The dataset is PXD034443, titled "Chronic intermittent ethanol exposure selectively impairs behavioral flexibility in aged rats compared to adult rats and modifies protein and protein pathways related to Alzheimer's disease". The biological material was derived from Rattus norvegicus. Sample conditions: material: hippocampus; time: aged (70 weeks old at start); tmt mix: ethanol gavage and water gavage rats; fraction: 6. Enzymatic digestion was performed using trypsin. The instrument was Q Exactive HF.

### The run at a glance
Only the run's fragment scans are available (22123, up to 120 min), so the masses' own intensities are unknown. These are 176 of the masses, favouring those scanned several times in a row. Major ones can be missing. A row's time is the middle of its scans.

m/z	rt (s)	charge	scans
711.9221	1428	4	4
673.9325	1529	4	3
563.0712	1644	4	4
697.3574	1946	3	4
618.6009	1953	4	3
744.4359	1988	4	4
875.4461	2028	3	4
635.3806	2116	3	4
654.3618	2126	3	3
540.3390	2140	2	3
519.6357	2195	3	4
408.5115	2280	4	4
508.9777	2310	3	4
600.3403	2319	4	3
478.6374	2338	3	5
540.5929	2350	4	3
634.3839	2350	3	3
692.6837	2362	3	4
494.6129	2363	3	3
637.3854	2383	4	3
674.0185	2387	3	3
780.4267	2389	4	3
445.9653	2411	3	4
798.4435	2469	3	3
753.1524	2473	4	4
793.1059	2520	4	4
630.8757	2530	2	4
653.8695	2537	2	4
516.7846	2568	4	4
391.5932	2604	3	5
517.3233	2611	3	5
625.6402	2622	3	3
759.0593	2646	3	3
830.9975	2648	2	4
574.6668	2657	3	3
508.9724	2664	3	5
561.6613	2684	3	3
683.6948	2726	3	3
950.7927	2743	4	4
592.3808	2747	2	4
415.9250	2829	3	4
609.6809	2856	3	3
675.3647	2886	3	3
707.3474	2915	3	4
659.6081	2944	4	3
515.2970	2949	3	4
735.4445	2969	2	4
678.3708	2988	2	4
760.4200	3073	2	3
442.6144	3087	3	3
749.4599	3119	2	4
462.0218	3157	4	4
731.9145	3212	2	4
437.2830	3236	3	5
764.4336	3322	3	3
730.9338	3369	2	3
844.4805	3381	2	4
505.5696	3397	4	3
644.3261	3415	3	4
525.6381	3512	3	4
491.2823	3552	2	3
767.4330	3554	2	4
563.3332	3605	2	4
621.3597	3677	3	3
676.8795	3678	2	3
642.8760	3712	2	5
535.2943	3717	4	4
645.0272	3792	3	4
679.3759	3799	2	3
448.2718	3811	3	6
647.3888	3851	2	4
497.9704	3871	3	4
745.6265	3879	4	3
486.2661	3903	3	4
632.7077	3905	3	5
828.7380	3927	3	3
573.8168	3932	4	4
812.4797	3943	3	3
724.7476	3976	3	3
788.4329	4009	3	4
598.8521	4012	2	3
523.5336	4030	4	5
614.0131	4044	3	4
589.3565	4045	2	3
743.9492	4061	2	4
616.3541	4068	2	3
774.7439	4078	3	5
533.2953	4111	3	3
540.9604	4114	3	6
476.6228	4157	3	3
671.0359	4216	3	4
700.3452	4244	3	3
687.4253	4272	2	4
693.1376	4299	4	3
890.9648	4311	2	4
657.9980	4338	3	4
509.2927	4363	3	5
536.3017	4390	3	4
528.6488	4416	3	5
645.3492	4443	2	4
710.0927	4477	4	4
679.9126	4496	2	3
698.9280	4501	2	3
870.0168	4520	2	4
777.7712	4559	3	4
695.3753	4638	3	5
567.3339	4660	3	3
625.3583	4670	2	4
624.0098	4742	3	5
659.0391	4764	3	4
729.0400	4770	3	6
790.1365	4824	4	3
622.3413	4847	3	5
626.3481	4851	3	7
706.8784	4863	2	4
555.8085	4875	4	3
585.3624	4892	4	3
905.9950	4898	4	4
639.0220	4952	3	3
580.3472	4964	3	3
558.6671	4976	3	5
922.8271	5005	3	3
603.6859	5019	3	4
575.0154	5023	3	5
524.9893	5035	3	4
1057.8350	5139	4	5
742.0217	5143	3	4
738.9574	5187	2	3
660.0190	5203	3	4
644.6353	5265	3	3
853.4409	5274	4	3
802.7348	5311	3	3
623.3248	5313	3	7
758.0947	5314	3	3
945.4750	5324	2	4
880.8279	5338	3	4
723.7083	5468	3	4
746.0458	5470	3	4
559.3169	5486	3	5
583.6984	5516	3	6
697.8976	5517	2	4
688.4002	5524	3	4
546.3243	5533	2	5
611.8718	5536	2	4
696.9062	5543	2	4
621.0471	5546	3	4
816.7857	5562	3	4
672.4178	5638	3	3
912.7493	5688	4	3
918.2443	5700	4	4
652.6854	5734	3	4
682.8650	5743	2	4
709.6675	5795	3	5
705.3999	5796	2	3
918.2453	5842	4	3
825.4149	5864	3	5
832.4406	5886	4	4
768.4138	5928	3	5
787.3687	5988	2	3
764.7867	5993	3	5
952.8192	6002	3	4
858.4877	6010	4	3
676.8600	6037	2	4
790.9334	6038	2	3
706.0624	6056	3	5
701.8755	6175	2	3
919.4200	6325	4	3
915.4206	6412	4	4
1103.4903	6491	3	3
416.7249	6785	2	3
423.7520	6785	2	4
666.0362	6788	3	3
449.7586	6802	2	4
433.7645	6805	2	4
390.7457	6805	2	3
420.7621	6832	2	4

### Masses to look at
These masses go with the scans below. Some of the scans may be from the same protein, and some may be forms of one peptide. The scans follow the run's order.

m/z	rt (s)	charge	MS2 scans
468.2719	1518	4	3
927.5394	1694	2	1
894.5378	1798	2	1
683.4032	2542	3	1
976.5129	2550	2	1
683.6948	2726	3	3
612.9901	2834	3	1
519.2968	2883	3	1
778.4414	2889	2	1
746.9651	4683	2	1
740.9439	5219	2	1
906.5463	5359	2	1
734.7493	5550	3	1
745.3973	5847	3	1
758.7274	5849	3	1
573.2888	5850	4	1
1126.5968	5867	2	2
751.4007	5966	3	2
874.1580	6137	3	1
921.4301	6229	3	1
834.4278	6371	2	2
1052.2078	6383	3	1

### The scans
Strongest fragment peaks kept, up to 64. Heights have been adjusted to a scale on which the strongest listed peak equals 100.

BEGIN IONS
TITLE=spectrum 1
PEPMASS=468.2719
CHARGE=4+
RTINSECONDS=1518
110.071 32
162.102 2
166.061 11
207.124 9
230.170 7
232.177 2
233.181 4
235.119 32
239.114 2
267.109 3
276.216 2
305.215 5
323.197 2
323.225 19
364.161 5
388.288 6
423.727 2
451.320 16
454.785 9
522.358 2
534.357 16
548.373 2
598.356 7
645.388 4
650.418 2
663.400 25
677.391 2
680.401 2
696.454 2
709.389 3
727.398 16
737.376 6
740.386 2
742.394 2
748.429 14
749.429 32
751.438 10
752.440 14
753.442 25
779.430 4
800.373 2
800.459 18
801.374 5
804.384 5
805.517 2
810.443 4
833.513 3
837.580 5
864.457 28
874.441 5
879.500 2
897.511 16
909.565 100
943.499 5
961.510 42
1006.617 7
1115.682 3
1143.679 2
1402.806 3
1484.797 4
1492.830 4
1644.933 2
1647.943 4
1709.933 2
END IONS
Fragment ions:
* 451.320 = y1
* 598.356 = y2
* 727.398 = y3
* 864.457 = y4
* 961.510 = y5
* 909.565 = b3
* 1006.617 = b4
* 1143.679 = b5
* 534.357 = y2-CH4SO
* 663.400 = y3-CH4SO
* 709.389 = y3-H2O
* 800.459 = y4-CH4SO
* 423.727 = y4-H2O²⁺
* 897.511 = y5-CH4SO
* 943.499 = y5-H2O
* 1115.682 = a5
* 207.124 = int PH-CO
* 235.119 = int PH
* 239.114 = int HE-CO
* 267.109 = int HE
* 364.161 = int PHE
* 110.071 = imm H
* 305.215 = tag ion
Assignment: [TMTpro]-K[TMTpro]GDPHEM[Oxidation]K[TMTpro]
Probability correct: 99%
Protein: NADH dehydrogenase [ubiquinone] 1 alpha subcomplex subunit 10, mitochondrial (Ndufa10, Q561S0)

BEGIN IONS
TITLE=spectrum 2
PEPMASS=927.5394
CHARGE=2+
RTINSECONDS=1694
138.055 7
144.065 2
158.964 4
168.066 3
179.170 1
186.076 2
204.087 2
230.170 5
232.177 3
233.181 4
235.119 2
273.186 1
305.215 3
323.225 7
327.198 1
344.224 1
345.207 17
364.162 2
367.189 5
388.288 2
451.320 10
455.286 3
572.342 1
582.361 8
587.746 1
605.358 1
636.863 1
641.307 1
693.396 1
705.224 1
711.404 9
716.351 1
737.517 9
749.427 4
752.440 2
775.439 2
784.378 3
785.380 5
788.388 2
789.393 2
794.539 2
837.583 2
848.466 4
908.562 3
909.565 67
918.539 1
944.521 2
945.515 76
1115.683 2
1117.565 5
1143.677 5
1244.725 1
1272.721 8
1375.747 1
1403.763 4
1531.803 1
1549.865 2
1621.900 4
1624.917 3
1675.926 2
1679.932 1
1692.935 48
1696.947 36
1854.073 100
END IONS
Compared with scan 1, this peptide measures about 15.99 Da lighter. The peaks in common include that scan's b3, b5 and y1. Shifted by that mass: that scan's y2 to 582.361, y3 to 711.404, y4 to 848.466, y5 to 945.515.
Fragment ions:
* 451.320 = y1
* 582.361 = y2
* 711.404 = y3
* 848.466 = y4
* 945.515 = y5
* 1117.565 = y7
* 737.517 = b1
* 794.539 = b2
* 909.565 = b3
* 1143.677 = b5
* 572.342 = b5²⁺
* 1272.721 = b6
* 636.863 = b6²⁺
* 1403.763 = b7
* 693.396 = y3-H2O
* 1115.683 = a5
* 1244.725 = a6
* 918.539 = parent-H2O²⁺
* 1854.073 = parent
* 235.119 = int PH
* 364.162 = int PHE
* 305.215 = tag ion
Assignment: [TMTpro]-K[TMTpro]GDPHEMK[TMTpro]
Probability correct: 99%
Protein: NADH dehydrogenase [ubiquinone] 1 alpha subcomplex subunit 10, mitochondrial (Ndufa10, Q561S0)

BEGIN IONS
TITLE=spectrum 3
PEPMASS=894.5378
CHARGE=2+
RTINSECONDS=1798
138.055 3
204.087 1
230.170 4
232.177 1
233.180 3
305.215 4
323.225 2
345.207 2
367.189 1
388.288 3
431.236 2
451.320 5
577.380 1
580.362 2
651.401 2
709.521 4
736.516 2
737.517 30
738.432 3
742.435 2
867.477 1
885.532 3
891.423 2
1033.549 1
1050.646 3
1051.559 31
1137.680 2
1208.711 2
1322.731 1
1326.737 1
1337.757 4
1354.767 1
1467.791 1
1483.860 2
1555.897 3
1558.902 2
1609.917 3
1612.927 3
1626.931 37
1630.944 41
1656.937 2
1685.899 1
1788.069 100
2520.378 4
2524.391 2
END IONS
Fragment ions:
* 451.320 = y1
* 580.362 = y2
* 651.401 = y3
* 738.432 = y4
* 867.477 = y5
* 1051.559 = y7
* 737.517 = b1
* 1050.646 = b4
* 1137.680 = b5
* 1208.711 = b6
* 1337.757 = b7
* 1033.549 = y7-H2O
* 709.521 = a1
* 885.532 = parent-H2O²⁺
* 1788.069 = parent
* 305.215 = tag ion
Assignment: [TMTpro]-K[TMTpro]PSESAEK[TMTpro]
Probability correct: 99%
Protein: A-kinase anchor protein 5 (Akap5, P24587)

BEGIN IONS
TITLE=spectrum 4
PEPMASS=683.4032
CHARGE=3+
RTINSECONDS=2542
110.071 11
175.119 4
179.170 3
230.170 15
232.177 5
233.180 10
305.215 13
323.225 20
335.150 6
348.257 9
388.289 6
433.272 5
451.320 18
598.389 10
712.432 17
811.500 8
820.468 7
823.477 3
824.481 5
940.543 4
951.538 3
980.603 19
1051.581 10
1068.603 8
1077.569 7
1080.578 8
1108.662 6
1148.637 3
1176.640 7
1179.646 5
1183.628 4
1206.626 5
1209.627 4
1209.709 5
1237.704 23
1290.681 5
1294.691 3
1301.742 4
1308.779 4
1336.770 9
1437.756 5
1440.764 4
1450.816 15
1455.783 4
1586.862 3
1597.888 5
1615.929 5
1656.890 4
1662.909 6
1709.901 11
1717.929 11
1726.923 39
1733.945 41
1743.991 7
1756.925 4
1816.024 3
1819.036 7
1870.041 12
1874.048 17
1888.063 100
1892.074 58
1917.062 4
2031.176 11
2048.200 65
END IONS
Fragment ions:
* 451.320 = y1
* 598.389 = y2
* 712.432 = y3
* 811.500 = y4
* 940.543 = y5
* 1068.603 = y6
* 1183.628 = y7
* 1615.929 = y8
* 433.272 = b1
* 980.603 = b3
* 1108.662 = b4
* 1237.704 = b5
* 1336.770 = b6
* 1450.816 = b7
* 1597.888 = b8
* 1051.581 = y6-NH3
* 1209.709 = a5
* 1308.779 = a6
* 2048.200 = parent
* 305.215 = tag ion
Assignment: [TMTpro]-QK[TMTpro]DQEVNFK[TMTpro]
Probability correct: 99%
Protein: MARVEL domain containing 2 (Marveld2, A0ABK0LD49)

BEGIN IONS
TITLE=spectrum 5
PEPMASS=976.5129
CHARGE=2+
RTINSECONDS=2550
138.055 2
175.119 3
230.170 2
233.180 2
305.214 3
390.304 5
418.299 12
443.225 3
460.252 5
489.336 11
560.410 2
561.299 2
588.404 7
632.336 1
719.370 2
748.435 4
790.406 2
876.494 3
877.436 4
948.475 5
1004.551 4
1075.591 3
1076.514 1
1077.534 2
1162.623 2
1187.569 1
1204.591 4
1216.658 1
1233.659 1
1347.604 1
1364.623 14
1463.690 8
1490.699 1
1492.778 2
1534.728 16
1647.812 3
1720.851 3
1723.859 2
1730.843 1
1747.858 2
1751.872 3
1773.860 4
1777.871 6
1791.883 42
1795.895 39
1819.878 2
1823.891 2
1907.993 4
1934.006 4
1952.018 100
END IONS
Fragment ions:
* 175.119 = y1
* 460.252 = y4
* 561.299 = y5
* 632.336 = y6
* 719.370 = y7
* 790.406 = y8
* 877.436 = y9
* 948.475 = y10
* 1204.591 = y12
* 1364.623 = y13
* 1463.690 = y14
* 1534.728 = y15
* 418.299 = b1
* 489.336 = b2
* 588.404 = b3
* 748.435 = b4
* 876.494 = b5
* 1004.551 = b6
* 1075.591 = b7
* 1162.623 = b8
* 1233.659 = b9
* 1492.778 = b12
* 443.225 = y4-NH3
* 1187.569 = y12-NH3
* 1347.604 = y13-NH3
* 390.304 = a1
* 560.410 = a3
* 1952.018 = parent
* 305.214 = tag ion
Assignment: [TMTpro]-LAVC[Carbamidomethyl]QQASASATPTSR
Probability correct: 99%
Protein: Mitochondrial glutamate carrier 2 (Slc25a18, Q505J6)

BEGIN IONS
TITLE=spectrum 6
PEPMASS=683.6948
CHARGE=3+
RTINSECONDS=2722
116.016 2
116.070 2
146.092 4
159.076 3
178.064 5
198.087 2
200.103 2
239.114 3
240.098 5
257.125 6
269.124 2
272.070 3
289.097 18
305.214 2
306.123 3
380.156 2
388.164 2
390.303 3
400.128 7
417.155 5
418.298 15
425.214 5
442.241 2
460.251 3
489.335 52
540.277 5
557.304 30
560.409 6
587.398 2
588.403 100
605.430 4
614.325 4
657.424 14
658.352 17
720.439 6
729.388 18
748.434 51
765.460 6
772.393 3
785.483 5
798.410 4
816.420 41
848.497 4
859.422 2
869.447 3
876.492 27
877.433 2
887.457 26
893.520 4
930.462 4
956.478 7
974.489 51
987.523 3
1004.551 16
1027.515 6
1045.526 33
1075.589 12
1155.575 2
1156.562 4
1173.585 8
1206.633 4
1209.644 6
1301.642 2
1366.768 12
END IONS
Against scan 5, this peptide measures about 97.05 Da heavier. The peaks in common include scan 5's b1, b2, b3, b4, b5, b6 and b7. Shifted by that mass: that scan's y4 to 557.304 (y5 here), y5 to 658.352 (y6 here), y6 to 729.388 (y7 here), y7 to 816.420 (y8 here), y8 to 887.457 (y9 here).
Fragment ions:
* 116.070 = y1
* 460.251 = y4
* 557.304 = y5
* 658.352 = y6
* 729.388 = y7
* 816.420 = y8
* 887.457 = y9
* 974.489 = y10
* 1045.526 = y11
* 1173.585 = y12
* 1301.642 = y13
* 418.298 = b1
* 489.335 = b2
* 588.403 = b3
* 748.434 = b4
* 876.492 = b5
* 1004.551 = b6
* 1075.589 = b7
* 442.241 = y4-H2O
* 540.277 = y5-NH3
* 798.410 = y8-H2O
* 869.447 = y9-H2O
* 956.478 = y10-H2O
* 1027.515 = y11-H2O
* 1155.575 = y12-H2O
* 1156.562 = y12-NH3
* 987.523 = b6-NH3
* 390.303 = a1
* 560.409 = a3
* 720.439 = a4
* 848.497 = a5
* 159.076 = int AS
* 200.103 = int QA
* 257.125 = int QQ
* 289.097 = int C[Carbamidomethyl]Q
* 388.164 = int VC[Carbamidomethyl]Q
* 417.155 = int C[Carbamidomethyl]QQ
* 305.214 = tag ion
Assignment: [TMTpro]-LAVC[Carbamidomethyl]QQASASATPTSRP
Probability correct: 99%
Protein: Mitochondrial glutamate carrier 2 (Slc25a18, Q505J6)

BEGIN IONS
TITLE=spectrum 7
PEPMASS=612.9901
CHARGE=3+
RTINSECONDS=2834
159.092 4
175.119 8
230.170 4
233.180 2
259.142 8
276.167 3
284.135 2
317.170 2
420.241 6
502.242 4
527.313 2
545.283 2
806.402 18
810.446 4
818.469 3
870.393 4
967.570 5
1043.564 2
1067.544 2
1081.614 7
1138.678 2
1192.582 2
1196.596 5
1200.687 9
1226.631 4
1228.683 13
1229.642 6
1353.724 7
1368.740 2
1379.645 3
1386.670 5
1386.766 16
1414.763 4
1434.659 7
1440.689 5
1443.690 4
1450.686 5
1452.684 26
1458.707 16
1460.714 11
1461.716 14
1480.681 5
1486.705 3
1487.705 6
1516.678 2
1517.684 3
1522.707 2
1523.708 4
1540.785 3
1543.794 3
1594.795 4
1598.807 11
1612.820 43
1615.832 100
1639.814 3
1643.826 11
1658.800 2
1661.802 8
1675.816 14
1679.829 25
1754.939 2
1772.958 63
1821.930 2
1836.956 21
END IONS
Fragment ions:
* 175.119 = y1
* 276.167 = y2
* 870.393 = y6
* 420.241 = b1
* 967.570 = b3
* 1081.614 = b4
* 1228.683 = b5
* 1414.763 = b6
* 259.142 = y2-NH3
* 545.283 = y4-CH4SO
* 1353.724 = y8-CH4SO
* 1543.794 = b7-H2O
* 1200.687 = a5
* 1386.766 = a6
* 1836.956 = parent
* 159.092 = imm W
Assignment: [TMTpro]-DK[TMTpro]DNFWM[Oxidation]TR
Probability correct: 90%
Protein: Actin-related protein 2 (Actr2, Q5M7U6)

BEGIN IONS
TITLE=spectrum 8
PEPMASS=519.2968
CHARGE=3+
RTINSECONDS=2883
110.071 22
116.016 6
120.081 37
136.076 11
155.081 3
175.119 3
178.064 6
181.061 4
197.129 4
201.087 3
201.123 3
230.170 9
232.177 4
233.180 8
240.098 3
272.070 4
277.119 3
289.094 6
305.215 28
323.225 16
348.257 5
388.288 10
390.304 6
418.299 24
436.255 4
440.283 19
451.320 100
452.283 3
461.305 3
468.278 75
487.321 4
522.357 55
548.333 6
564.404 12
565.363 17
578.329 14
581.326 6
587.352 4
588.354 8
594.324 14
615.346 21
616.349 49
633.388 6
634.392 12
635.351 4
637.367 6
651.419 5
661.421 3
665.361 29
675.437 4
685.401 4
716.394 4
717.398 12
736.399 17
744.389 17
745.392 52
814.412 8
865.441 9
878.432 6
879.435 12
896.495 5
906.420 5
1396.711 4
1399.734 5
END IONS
Fragment ions:
* 451.320 = y1
* 565.363 = y2
* 418.299 = b1
* 578.329 = b2
* 635.351 = b3
* 878.432 = b5
* 548.333 = y2-NH3
* 661.421 = y3-NH3
* 745.392 = b4-H2O
* 390.304 = a1
* 305.215 = tag ion
Assignment: [TMTpro]-LC[Carbamidomethyl]GQDLNK[TMTpro]
Probability correct: 99%
Protein: UDP-N-acetylglucosamine--dolichyl-phosphate N-acetylglucosaminephosphotransferase (Dpagt1, Q6P4Z8)

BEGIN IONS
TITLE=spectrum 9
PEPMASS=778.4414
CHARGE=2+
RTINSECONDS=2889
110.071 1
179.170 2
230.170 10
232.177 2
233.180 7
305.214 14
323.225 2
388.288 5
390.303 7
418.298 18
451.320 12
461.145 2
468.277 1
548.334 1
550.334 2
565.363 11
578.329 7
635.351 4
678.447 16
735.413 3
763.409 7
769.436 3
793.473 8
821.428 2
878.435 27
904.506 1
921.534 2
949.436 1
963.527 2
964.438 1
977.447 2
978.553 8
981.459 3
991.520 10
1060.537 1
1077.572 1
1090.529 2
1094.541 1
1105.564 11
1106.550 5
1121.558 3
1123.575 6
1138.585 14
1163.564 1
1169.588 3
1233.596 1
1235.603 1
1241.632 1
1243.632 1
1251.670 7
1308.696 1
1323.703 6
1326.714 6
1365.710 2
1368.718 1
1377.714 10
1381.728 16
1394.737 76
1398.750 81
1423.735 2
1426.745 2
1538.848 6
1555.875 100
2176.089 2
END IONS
The same neutral mass as scan 8, in a different charge state and at about the same time. Shared peaks include scan 8's b1, b2, b3, b5, y1 and y2.
Fragment ions:
* 451.320 = y1
* 565.363 = y2
* 678.447 = y3
* 793.473 = y4
* 921.534 = y5
* 978.553 = y6
* 1138.585 = y7
* 418.298 = b1
* 578.329 = b2
* 635.351 = b3
* 763.409 = b4
* 878.435 = b5
* 991.520 = b6
* 1105.564 = b7
* 548.334 = y2-NH3
* 904.506 = y5-NH3
* 1121.558 = y7-NH3
* 390.303 = a1
* 550.334 = a2
* 735.413 = a4
* 963.527 = a6
* 1077.572 = a7
* 769.436 = parent-H2O²⁺
* 1555.875 = parent
* 461.145 = int C[Carbamidomethyl]GQD
* 305.214 = tag ion
Assignment: [TMTpro]-LC[Carbamidomethyl]GQDLNK[TMTpro]
Probability correct: 99%
Protein: UDP-N-acetylglucosamine--dolichyl-phosphate N-acetylglucosaminephosphotransferase (Dpagt1, Q6P4Z8)

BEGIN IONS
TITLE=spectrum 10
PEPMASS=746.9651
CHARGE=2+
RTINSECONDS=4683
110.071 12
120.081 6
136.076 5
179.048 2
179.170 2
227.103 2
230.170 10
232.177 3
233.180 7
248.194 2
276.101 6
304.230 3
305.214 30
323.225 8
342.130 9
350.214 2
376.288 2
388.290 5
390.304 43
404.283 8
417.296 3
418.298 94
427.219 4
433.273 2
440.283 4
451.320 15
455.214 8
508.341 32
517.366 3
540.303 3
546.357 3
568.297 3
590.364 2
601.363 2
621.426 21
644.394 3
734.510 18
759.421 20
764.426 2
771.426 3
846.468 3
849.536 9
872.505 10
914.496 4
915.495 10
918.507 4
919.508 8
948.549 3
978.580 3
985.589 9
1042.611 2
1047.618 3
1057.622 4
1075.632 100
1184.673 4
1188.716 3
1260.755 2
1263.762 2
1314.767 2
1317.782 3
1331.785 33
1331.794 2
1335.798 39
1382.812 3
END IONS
Fragment ions:
* 451.320 = y1
* 508.341 = y2
* 621.426 = y3
* 734.510 = y4
* 849.536 = y5
* 978.580 = y6
* 1075.632 = y7
* 418.298 = b1
* 644.394 = b3
* 759.421 = b4
* 872.505 = b5
* 985.589 = b6
* 1042.611 = b7
* 1057.622 = y7-H2O
* 390.304 = a1
* 227.103 = int PE
* 342.130 = int PED
* 455.214 = int PEDI
* 568.297 = int PEDIL
* 305.214 = tag ion
Assignment: [TMTpro]-LPEDILGK[TMTpro]
Probability correct: 55%
Alternatives: [TMTpro]-IPEDILGK[TMTpro], 40%
The sequence fits with Ile and with Leu.
Protein: Disks large-associated protein 1 (Dlgap1, P97836) (or a close relative)

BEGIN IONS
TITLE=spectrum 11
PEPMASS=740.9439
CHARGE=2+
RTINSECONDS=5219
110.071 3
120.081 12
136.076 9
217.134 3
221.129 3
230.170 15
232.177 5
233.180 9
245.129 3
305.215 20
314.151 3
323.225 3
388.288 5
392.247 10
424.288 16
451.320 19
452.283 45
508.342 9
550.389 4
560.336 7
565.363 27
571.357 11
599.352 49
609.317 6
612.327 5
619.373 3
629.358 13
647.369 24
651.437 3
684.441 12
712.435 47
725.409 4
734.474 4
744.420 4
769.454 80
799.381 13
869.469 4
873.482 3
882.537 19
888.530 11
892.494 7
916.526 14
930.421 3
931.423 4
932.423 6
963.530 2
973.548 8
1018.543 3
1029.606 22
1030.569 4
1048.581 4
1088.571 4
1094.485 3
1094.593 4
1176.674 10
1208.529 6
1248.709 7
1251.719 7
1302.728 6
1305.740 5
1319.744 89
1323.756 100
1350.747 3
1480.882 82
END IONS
Fragment ions:
* 451.320 = y1
* 508.342 = y2
* 565.363 = y3
* 882.537 = y6
* 1029.606 = y7
* 452.283 = b1
* 599.352 = b2
* 712.435 = b3
* 769.454 = b4
* 916.526 = b5
* 973.548 = b6
* 1030.569 = b7
* 424.288 = a1
* 571.357 = a2
* 684.441 = a3
* 888.530 = a5
* 1480.882 = parent
* 120.081 = imm F
* 305.215 = tag ion
Assignment: [TMTpro]-FFIGFGGK[TMTpro]
Probability correct: 99%
Protein: Ribokinase (Rbks, A6HA35)

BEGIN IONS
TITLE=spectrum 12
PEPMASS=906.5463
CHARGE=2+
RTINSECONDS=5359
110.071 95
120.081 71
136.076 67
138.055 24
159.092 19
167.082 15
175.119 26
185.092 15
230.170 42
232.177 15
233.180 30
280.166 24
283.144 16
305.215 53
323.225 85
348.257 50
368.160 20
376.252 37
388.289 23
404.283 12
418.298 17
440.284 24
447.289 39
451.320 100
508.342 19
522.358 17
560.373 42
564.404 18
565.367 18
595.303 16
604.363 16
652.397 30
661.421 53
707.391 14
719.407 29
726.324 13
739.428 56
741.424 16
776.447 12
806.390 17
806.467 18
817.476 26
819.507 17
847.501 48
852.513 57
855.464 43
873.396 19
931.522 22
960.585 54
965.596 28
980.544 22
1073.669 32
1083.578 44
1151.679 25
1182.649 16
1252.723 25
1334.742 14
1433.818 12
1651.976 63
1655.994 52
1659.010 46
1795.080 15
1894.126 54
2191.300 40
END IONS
Fragment ions:
* 451.320 = y1
* 565.367 = y2
* 652.397 = y3
* 739.428 = y4
* 852.513 = y5
* 965.596 = y6
* 1151.679 = y7
* 1252.723 = y8
* 376.252 = b1
* 447.289 = b2
* 560.373 = b3
* 661.421 = b4
* 847.501 = b5
* 960.585 = b6
* 1073.669 = b7
* 348.257 = a1
* 819.507 = a5
* 159.092 = imm W
* 305.215 = tag ion
Assignment: [TMTpro]-AALTWILSSNK[TMTpro]
Probability correct: 99%
Protein: LEM domain nuclear envelope protein 2 (Lemd2, A0ABK0LKT7)

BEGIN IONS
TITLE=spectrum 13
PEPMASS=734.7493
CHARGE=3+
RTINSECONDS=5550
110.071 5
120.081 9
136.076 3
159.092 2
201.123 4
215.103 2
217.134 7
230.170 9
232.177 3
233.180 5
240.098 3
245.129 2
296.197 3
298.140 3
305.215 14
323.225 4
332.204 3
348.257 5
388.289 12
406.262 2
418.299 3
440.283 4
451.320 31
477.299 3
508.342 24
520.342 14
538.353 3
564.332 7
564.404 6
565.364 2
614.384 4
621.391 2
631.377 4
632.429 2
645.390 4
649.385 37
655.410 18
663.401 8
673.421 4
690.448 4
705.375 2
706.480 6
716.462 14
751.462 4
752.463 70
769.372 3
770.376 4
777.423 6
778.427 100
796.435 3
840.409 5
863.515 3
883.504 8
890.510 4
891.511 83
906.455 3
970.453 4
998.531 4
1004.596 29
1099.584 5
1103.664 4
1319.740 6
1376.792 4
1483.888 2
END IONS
Fragment ions:
* 451.320 = y1
* 508.342 = y2
* 655.410 = y3
* 752.463 = y4
* 883.504 = y5
* 998.531 = y6
* 1099.584 = y7
* 406.262 = b1
* 477.299 = b2
* 564.332 = b3
* 663.401 = b4
* 778.427 = b5
* 891.511 = b6
* 1004.596 = b7
* 1103.664 = b8
* 1319.740 = b10
* 645.390 = b4-H2O
* 863.515 = a6
* 201.123 = int VT
* 215.103 = int VD
* 217.134 = int PF-CO
* 245.129 = int PF
* 120.081 = imm F
* 305.215 = tag ion
Assignment: [TMTpro]-TASVDIIVTDMPFGK[TMTpro]
Probability correct: 99%
Protein: THUMP domain containing 3 (Thumpd3, A0A8I6A2Z6)

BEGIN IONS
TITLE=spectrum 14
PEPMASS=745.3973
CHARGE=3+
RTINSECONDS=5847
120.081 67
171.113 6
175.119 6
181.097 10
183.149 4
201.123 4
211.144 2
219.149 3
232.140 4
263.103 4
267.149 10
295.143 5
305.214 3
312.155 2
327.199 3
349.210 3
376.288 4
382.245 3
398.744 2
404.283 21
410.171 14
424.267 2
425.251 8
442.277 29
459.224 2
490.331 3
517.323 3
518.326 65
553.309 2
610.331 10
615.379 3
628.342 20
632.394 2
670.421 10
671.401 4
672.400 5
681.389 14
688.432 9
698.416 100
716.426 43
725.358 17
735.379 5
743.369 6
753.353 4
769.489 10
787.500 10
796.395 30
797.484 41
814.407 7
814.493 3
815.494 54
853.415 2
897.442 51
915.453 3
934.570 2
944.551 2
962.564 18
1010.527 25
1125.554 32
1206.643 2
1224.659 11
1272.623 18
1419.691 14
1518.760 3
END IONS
Fragment ions: none made
Assignment: no confident match

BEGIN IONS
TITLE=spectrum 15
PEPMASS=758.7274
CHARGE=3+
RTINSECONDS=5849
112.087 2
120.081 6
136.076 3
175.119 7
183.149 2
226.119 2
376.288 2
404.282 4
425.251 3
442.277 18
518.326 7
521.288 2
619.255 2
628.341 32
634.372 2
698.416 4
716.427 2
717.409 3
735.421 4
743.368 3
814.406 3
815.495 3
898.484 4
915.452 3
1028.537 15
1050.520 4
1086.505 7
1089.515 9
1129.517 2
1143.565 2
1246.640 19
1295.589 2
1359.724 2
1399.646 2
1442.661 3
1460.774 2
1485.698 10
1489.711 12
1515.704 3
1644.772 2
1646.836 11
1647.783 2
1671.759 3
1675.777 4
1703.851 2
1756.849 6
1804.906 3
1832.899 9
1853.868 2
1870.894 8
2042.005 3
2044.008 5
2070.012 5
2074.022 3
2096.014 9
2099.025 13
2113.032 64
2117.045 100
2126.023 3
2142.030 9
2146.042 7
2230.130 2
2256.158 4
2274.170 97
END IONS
Fragment ions:
* 175.119 = y1
* 442.277 = y4
* 628.341 = y6
* 743.368 = y7
* 814.406 = y8
* 915.452 = y9
* 1028.537 = y10
* 1756.849 = y16
* 1870.894 = y17
* 404.282 = b1
* 518.326 = b2
* 716.427 = b4
* 815.495 = b5
* 1246.640 = b8
* 1359.724 = b9
* 1460.774 = b10
* 1646.836 = b12
* 1703.851 = b13
* 1832.899 = b14
* 425.251 = y4-NH3
* 1295.589 = y12-NH3
* 1442.661 = y13-NH3
* 1853.868 = y17-NH3
* 698.416 = b4-H2O
* 376.288 = a1
* 1804.906 = a14
* 2274.170 = parent
* 112.087 = imm R-NH3
* 120.081 = imm F
Assignment: [TMTpro]-VNPTVFFDITADGEPLGR + a sodium ion in place of a proton (+21.982 Da) (site open)
Probability correct: 90%
Protein: Peptidyl-prolyl cis-trans isomerase A (Ppia, P10111)

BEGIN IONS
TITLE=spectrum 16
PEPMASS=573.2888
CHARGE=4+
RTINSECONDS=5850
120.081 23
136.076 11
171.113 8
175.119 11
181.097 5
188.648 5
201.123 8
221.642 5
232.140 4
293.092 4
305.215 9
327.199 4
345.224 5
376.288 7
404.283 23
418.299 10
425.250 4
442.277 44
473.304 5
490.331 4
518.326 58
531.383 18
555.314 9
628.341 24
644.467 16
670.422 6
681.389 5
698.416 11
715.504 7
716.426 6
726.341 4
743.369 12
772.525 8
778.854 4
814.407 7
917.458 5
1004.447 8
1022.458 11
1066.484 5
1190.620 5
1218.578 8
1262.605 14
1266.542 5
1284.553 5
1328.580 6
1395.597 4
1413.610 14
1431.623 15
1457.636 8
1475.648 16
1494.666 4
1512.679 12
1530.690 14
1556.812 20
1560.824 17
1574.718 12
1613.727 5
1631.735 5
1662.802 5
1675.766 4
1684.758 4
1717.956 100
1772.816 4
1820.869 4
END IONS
Compared with scan 15, the neutral mass is about 15.97 Da heavier. The peaks in common include that scan's b1, b2, b4, y1, y4, y6, y7 and y8. Shifted by that mass: scan 15's b8 to 1262.605, b12 to 1662.802, y16 to 1772.816.
Fragment ions:
* 175.119 = y1
* 232.140 = y2
* 345.224 = y3
* 442.277 = y4
* 221.642 = y4²⁺
* 628.341 = y6
* 743.369 = y7
* 814.407 = y8
* 1328.580 = y12
* 1475.648 = y13
* 1574.718 = y14
* 1675.766 = y15
* 1772.816 = y16
* 404.283 = b1
* 518.326 = b2
* 716.426 = b4
* 1262.605 = b8
* 1662.802 = b12
* 425.250 = y4-NH3
* 726.341 = y7-NH3
* 1457.636 = y13-H2O
* 778.854 = y14-H2O²⁺
* 698.416 = b4-H2O
* 376.288 = a1
* 490.331 = a2
* 171.113 = int LG
* 201.123 = int TV
* 120.081 = imm F
* 305.215 = tag ion
Assignment: [TMTpro]-VNPTVFFDITADGEPLGR, carrying a calcium ion in place of two protons (+37.947 Da) at an undetermined site
Probability correct: 90%
Protein: Peptidyl-prolyl cis-trans isomerase A (Ppia, P10111)

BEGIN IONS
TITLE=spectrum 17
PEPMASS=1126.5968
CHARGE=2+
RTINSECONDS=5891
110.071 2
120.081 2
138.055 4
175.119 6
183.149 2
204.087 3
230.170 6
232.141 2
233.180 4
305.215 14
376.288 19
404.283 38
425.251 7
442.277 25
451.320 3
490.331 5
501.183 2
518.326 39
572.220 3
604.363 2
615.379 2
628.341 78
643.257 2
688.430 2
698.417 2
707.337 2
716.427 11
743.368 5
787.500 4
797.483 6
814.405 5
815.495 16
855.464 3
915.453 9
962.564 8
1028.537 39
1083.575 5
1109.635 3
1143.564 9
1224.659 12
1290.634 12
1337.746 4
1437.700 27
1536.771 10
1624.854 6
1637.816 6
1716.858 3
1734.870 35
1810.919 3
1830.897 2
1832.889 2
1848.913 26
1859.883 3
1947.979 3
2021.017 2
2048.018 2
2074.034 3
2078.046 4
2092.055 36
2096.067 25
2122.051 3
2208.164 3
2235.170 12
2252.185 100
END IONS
Against scan 15, this peptide measures about 21.98 Da lighter. Recurring here: scan 15's b5, y1, y4, y6, y7, y8, y9 and y10. Shifted by that mass: scan 15's b8 to 1224.659, b9 to 1337.746, b12 to 1624.854, b14 to 1810.919, y16 to 1734.870.
Fragment ions:
* 175.119 = y1
* 232.141 = y2
* 442.277 = y4
* 628.341 = y6
* 743.368 = y7
* 814.405 = y8
* 915.453 = y9
* 1028.537 = y10
* 1143.564 = y11
* 1290.634 = y12
* 1437.700 = y13
* 1536.771 = y14
* 1637.816 = y15
* 1734.870 = y16
* 1848.913 = y17
* 404.283 = b1
* 518.326 = b2
* 615.379 = b3
* 716.427 = b4
* 815.495 = b5
* 962.564 = b6
* 1109.635 = b7
* 1224.659 = b8
* 1337.746 = b9
* 1624.854 = b12
* 1810.919 = b14
* 425.251 = y4-NH3
* 1716.858 = y16-H2O
* 1830.897 = y17-H2O
* 698.417 = b4-H2O
* 797.483 = b5-H2O
* 376.288 = a1
* 490.331 = a2
* 688.430 = a4
* 787.500 = a5
* 2252.185 = parent
* 707.337 = int PTVFFD
* 120.081 = imm F
* 305.215 = tag ion
Assignment: [TMTpro]-VNPTVFFDITADGEPLGR
Probability correct: 99%
Protein: Peptidyl-prolyl cis-trans isomerase A (Ppia, P10111)

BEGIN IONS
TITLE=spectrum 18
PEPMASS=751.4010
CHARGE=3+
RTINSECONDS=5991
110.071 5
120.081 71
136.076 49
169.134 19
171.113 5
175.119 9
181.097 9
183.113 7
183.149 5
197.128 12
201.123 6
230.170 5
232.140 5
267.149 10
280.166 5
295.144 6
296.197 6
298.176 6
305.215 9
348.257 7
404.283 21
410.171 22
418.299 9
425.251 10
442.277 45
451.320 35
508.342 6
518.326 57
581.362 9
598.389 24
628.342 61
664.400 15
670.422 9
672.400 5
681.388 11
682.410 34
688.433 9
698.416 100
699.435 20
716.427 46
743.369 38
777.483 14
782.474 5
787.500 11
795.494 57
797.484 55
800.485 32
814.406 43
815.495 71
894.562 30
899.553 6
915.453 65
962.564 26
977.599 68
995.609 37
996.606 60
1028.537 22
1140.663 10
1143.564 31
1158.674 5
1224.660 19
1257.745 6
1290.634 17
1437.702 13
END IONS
Same neutral mass as scan 17, at another charge, but 2 min later. Shared peaks include that scan's y6, y7, y8, y9, y10, y11, y12 and y13.
Fragment ions:
* 175.119 = y1
* 232.140 = y2
* 442.277 = y4
* 628.342 = y6
* 743.369 = y7
* 814.406 = y8
* 915.453 = y9
* 1028.537 = y10
* 1143.564 = y11
* 1290.634 = y12
* 1437.702 = y13
* 404.283 = b1
* 518.326 = b2
* 716.427 = b4
* 815.495 = b5
* 962.564 = b6
* 1224.660 = b8
* 425.251 = y4-NH3
* 698.416 = b4-H2O
* 797.484 = b5-H2O
* 688.433 = a4
* 787.500 = a5
* 171.113 = int LG
* 183.113 = int TV-H2O
* 201.123 = int TV
* 267.149 = int FF-CO
* 280.166 = int PTV-H2O
* 295.144 = int FF
* 298.176 = int PTV
* 410.171 = int FFD
* 120.081 = imm F
* 305.215 = tag ion
Assignment: [TMTpro]-VNPTVFFDITADGEPLGR
Probability correct: 99%
Protein: Peptidyl-prolyl cis-trans isomerase A (Ppia, P10111)
Probably mixed in: [TMTpro]-LYTLVTYVPVTTFK[TMTpro] (3+), giving y1 451.320, b2 581.362, y2 598.389, b3 682.410, y3 699.435, b4 795.494, y4 800.485, b5 894.562, y5 899.553, b6 995.609, y6 996.606, b7 1158.674, b8 1257.745

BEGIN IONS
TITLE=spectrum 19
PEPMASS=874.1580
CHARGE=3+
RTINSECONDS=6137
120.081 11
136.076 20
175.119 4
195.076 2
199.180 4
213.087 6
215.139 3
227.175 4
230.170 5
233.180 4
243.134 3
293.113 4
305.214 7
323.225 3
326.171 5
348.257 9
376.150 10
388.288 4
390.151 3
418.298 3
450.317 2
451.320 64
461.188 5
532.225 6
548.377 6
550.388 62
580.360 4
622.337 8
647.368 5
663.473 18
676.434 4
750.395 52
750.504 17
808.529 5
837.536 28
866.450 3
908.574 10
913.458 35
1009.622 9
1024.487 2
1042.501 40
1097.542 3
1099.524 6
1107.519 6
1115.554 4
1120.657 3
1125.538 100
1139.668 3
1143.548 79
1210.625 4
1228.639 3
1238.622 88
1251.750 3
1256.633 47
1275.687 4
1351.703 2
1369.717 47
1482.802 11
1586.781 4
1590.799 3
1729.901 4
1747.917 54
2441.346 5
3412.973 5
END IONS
Fragment ions:
* 451.320 = y1
* 550.388 = y2
* 663.473 = y3
* 750.504 = y4
* 837.536 = y5
* 908.574 = y6
* 1009.622 = y7
* 1251.750 = y9
* 622.337 = b3
* 750.395 = b4
* 913.458 = b5
* 1042.501 = b6
* 1143.548 = b7
* 1256.633 = b8
* 1369.717 = b9
* 1482.802 = b10
* 1120.657 = y8-H2O
* 1024.487 = b6-H2O
* 1125.538 = b7-H2O
* 1238.622 = b8-H2O
* 1351.703 = b9-H2O
* 1115.554 = a7
* 1228.639 = a8
* 199.180 = int LL-CO
* 215.139 = int TL
* 227.175 = int LL
* 243.134 = int IE
* 293.113 = int YE
* 136.076 = imm Y
* 305.214 = tag ion
Assignment: [TMTpro]-TSEQYETLLIETASSLVK[TMTpro]
Probability correct: 99%
Protein: A-kinase anchor protein 5 (Akap5, P24587)

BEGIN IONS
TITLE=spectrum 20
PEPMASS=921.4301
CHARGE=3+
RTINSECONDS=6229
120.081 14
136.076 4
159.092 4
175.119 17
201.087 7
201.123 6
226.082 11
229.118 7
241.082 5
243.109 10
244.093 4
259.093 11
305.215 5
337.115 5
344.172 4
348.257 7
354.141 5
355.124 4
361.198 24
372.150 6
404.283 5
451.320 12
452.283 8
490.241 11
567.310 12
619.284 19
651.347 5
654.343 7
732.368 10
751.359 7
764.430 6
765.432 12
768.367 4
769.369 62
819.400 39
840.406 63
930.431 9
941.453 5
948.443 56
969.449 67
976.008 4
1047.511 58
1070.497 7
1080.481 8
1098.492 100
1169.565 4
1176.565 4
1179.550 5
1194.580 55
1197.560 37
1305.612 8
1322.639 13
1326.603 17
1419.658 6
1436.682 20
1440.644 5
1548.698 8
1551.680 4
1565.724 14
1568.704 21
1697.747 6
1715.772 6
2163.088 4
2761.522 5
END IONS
Fragment ions:
* 175.119 = y1
* 361.198 = y2
* 490.241 = y3
* 619.284 = y4
* 732.368 = y5
* 819.400 = y6
* 948.443 = y7
* 1047.511 = y8
* 1194.580 = y9
* 1322.639 = y10
* 1436.682 = y11
* 1565.724 = y12
* 452.283 = b1
* 567.310 = b2
* 654.343 = b3
* 769.369 = b4
* 840.406 = b5
* 969.449 = b6
* 1098.492 = b7
* 1197.560 = b8
* 1326.603 = b9
* 1440.644 = b10
* 1568.704 = b11
* 1715.772 = b12
* 344.172 = y2-NH3
* 930.431 = y7-H2O
* 1176.565 = y9-H2O
* 1305.612 = y10-NH3
* 1419.658 = y11-NH3
* 1548.698 = y12-NH3
* 751.359 = b4-H2O
* 1080.481 = b7-H2O
* 1179.550 = b8-H2O
* 1551.680 = b11-NH3
* 941.453 = a6
* 1070.497 = a7
* 1169.565 = a8
* 201.087 = int AE
* 201.123 = int SI
* 226.082 = int EN-H2O
* 229.118 = int EV
* 241.082 = int EE-H2O
* 243.109 = int NQ
* 244.093 = int EN
* 259.093 = int EE
* 354.141 = int ENQ-H2O
* 372.150 = int ENQ
* 120.081 = imm F
* 159.092 = imm W
* 305.215 = tag ion
Assignment: [TMTpro]-FDSDAEEVENQFVESIEEWR
Probability correct: 99%
Protein: 1-acylglycerol-3-phosphate O-acyltransferase ABHD5 (Abhd5, Q6QA69)

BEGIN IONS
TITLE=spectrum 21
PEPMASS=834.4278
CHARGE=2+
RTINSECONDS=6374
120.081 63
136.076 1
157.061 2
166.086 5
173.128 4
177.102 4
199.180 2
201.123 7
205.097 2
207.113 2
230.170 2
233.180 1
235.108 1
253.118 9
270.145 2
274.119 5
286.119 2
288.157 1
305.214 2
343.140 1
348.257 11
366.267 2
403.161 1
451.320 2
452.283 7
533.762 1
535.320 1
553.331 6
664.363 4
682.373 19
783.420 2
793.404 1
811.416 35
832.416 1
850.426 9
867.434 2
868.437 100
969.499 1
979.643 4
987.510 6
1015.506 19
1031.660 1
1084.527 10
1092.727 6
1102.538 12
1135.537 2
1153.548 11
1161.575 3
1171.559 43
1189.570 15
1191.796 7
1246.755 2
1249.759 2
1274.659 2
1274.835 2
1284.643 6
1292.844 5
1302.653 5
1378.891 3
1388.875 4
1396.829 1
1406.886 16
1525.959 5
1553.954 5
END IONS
Fragment ions:
* 166.086 = y1
* 253.118 = y2
* 452.283 = b1
* 553.331 = b2
* 682.373 = b3
* 811.416 = b4
* 868.437 = b5
* 1015.506 = b6
* 1102.538 = b7
* 1189.570 = b8
* 1302.653 = b9
* 235.108 = y2-H2O
* 535.320 = b2-H2O
* 664.363 = b3-H2O
* 793.404 = b4-H2O
* 850.426 = b5-H2O
* 1084.527 = b7-H2O
* 1171.559 = b8-H2O
* 1284.643 = b9-H2O
* 783.420 = a4
* 987.510 = a6
* 1161.575 = a8
* 1274.659 = a9
* 173.128 = int SL-CO
* 177.102 = int GF-CO
* 201.123 = int SL
* 205.097 = int GF
* 270.145 = int SSL-H2O
* 288.157 = int SSL
* 120.081 = imm F
* 305.214 = tag ion
Assignment: [TMTpro]-FTEEGFSSLISF
Probability correct: 99%
Protein: Electrogenic sodium bicarbonate cotransporter 1 (Slc4a4, Q9JI66)

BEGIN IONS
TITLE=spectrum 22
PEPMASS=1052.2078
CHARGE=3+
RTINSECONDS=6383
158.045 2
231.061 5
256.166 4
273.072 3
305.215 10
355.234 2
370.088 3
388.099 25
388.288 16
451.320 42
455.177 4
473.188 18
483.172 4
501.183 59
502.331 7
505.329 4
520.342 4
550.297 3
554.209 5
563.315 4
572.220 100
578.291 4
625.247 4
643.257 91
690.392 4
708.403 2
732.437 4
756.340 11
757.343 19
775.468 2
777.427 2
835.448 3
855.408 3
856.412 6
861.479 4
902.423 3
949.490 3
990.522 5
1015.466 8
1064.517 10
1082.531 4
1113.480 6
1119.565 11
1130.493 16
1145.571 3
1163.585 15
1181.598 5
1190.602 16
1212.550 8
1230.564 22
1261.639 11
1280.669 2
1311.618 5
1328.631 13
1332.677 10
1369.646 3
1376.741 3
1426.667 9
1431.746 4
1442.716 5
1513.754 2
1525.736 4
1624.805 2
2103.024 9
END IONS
Fragment ions:
* 563.315 = y5
* 775.468 = y7
* 1369.646 = y12
* 1426.667 = y13
* 1525.736 = y14
* 1624.805 = y15
* 732.437 = b3
* 861.479 = b4
* 990.522 = b5
* 1119.565 = b6
* 1190.602 = b7
* 1261.639 = b8
* 1332.677 = b9
* 1431.746 = b10
* 305.215 = tag ion
Assignment: [TMTpro]-LWQEEEAAAVVVVGSC[Carbamidomethyl]MTDLVSLTSR
Probability correct: 90%
Protein: Ribokinase (Rbks, A6HA35)

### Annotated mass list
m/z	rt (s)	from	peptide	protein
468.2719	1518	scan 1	[TMTpro]-K[TMTpro]GDPHEM[Oxidation]K[TMTpro]	Ndufa10
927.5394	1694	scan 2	[TMTpro]-K[TMTpro]GDPHEMK[TMTpro]	Ndufa10
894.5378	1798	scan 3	[TMTpro]-K[TMTpro]PSESAEK[TMTpro]	Akap5
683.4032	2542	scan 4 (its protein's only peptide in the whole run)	[TMTpro]-QK[TMTpro]DQEVNFK[TMTpro]	Marveld2 (rests on one peptide)
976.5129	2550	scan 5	[TMTpro]-LAVC[Carbamidomethyl]QQASASATPTSR	Slc25a18
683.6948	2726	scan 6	[TMTpro]-LAVC[Carbamidomethyl]QQASASATPTSRP	Slc25a18
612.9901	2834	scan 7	[TMTpro]-DK[TMTpro]DNFWM[Oxidation]TR	Actr2
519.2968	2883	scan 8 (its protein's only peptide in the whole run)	[TMTpro]-LC[Carbamidomethyl]GQDLNK[TMTpro]	Dpagt1 (rests on one peptide)
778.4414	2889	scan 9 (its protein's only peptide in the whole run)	[TMTpro]-LC[Carbamidomethyl]GQDLNK[TMTpro]	Dpagt1 (rests on one peptide)
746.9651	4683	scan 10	[TMTpro]-LPEDILGK[TMTpro] (I or L uncertain)	Dlgap1 (or a close relative)
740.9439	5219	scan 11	[TMTpro]-FFIGFGGK[TMTpro]	Rbks
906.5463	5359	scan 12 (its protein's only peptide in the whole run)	[TMTpro]-AALTWILSSNK[TMTpro]	Lemd2 (rests on one peptide)
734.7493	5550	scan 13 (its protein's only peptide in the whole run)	[TMTpro]-TASVDIIVTDMPFGK[TMTpro]	Thumpd3 (rests on one peptide)
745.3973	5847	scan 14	no label	-
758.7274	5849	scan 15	[TMTpro]-VNPTVFFDITADGEPLGR with a sodium ion in place of a proton (+21.982 Da) (unlocalised)	Ppia
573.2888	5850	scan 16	[TMTpro]-VNPTVFFDITADGEPLGR with a calcium ion in place of two protons (+37.947 Da); the site is not settled	Ppia
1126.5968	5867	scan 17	[TMTpro]-VNPTVFFDITADGEPLGR	Ppia
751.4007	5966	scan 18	[TMTpro]-VNPTVFFDITADGEPLGR	Ppia
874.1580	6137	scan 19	[TMTpro]-TSEQYETLLIETASSLVK[TMTpro]	Akap5
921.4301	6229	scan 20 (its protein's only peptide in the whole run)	[TMTpro]-FDSDAEEVENQFVESIEEWR	Abhd5 (rests on one peptide)
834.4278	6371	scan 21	[TMTpro]-FTEEGFSSLISF	Slc4a4
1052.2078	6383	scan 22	[TMTpro]-LWQEEEAAAVVVVGSC[Carbamidomethyl]MTDLVSLTSR	Rbks

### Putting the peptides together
- Scans 3 and 19: 2 peptides of A-kinase anchor protein 5 (Akap5, P24587). These scans cover residues 88-95 and 671-688 of its 714 residues.
- Scans 5 and 6: 2 peptides of Mitochondrial glutamate carrier 2 (Slc25a18, Q505J6). These scans cover residues 141-157 of its 320 residues.
- Scans 11 and 22: 2 peptides of Ribokinase (Rbks, A6HA35). These scans cover residues 10-35 and 48-55 of its 323 residues.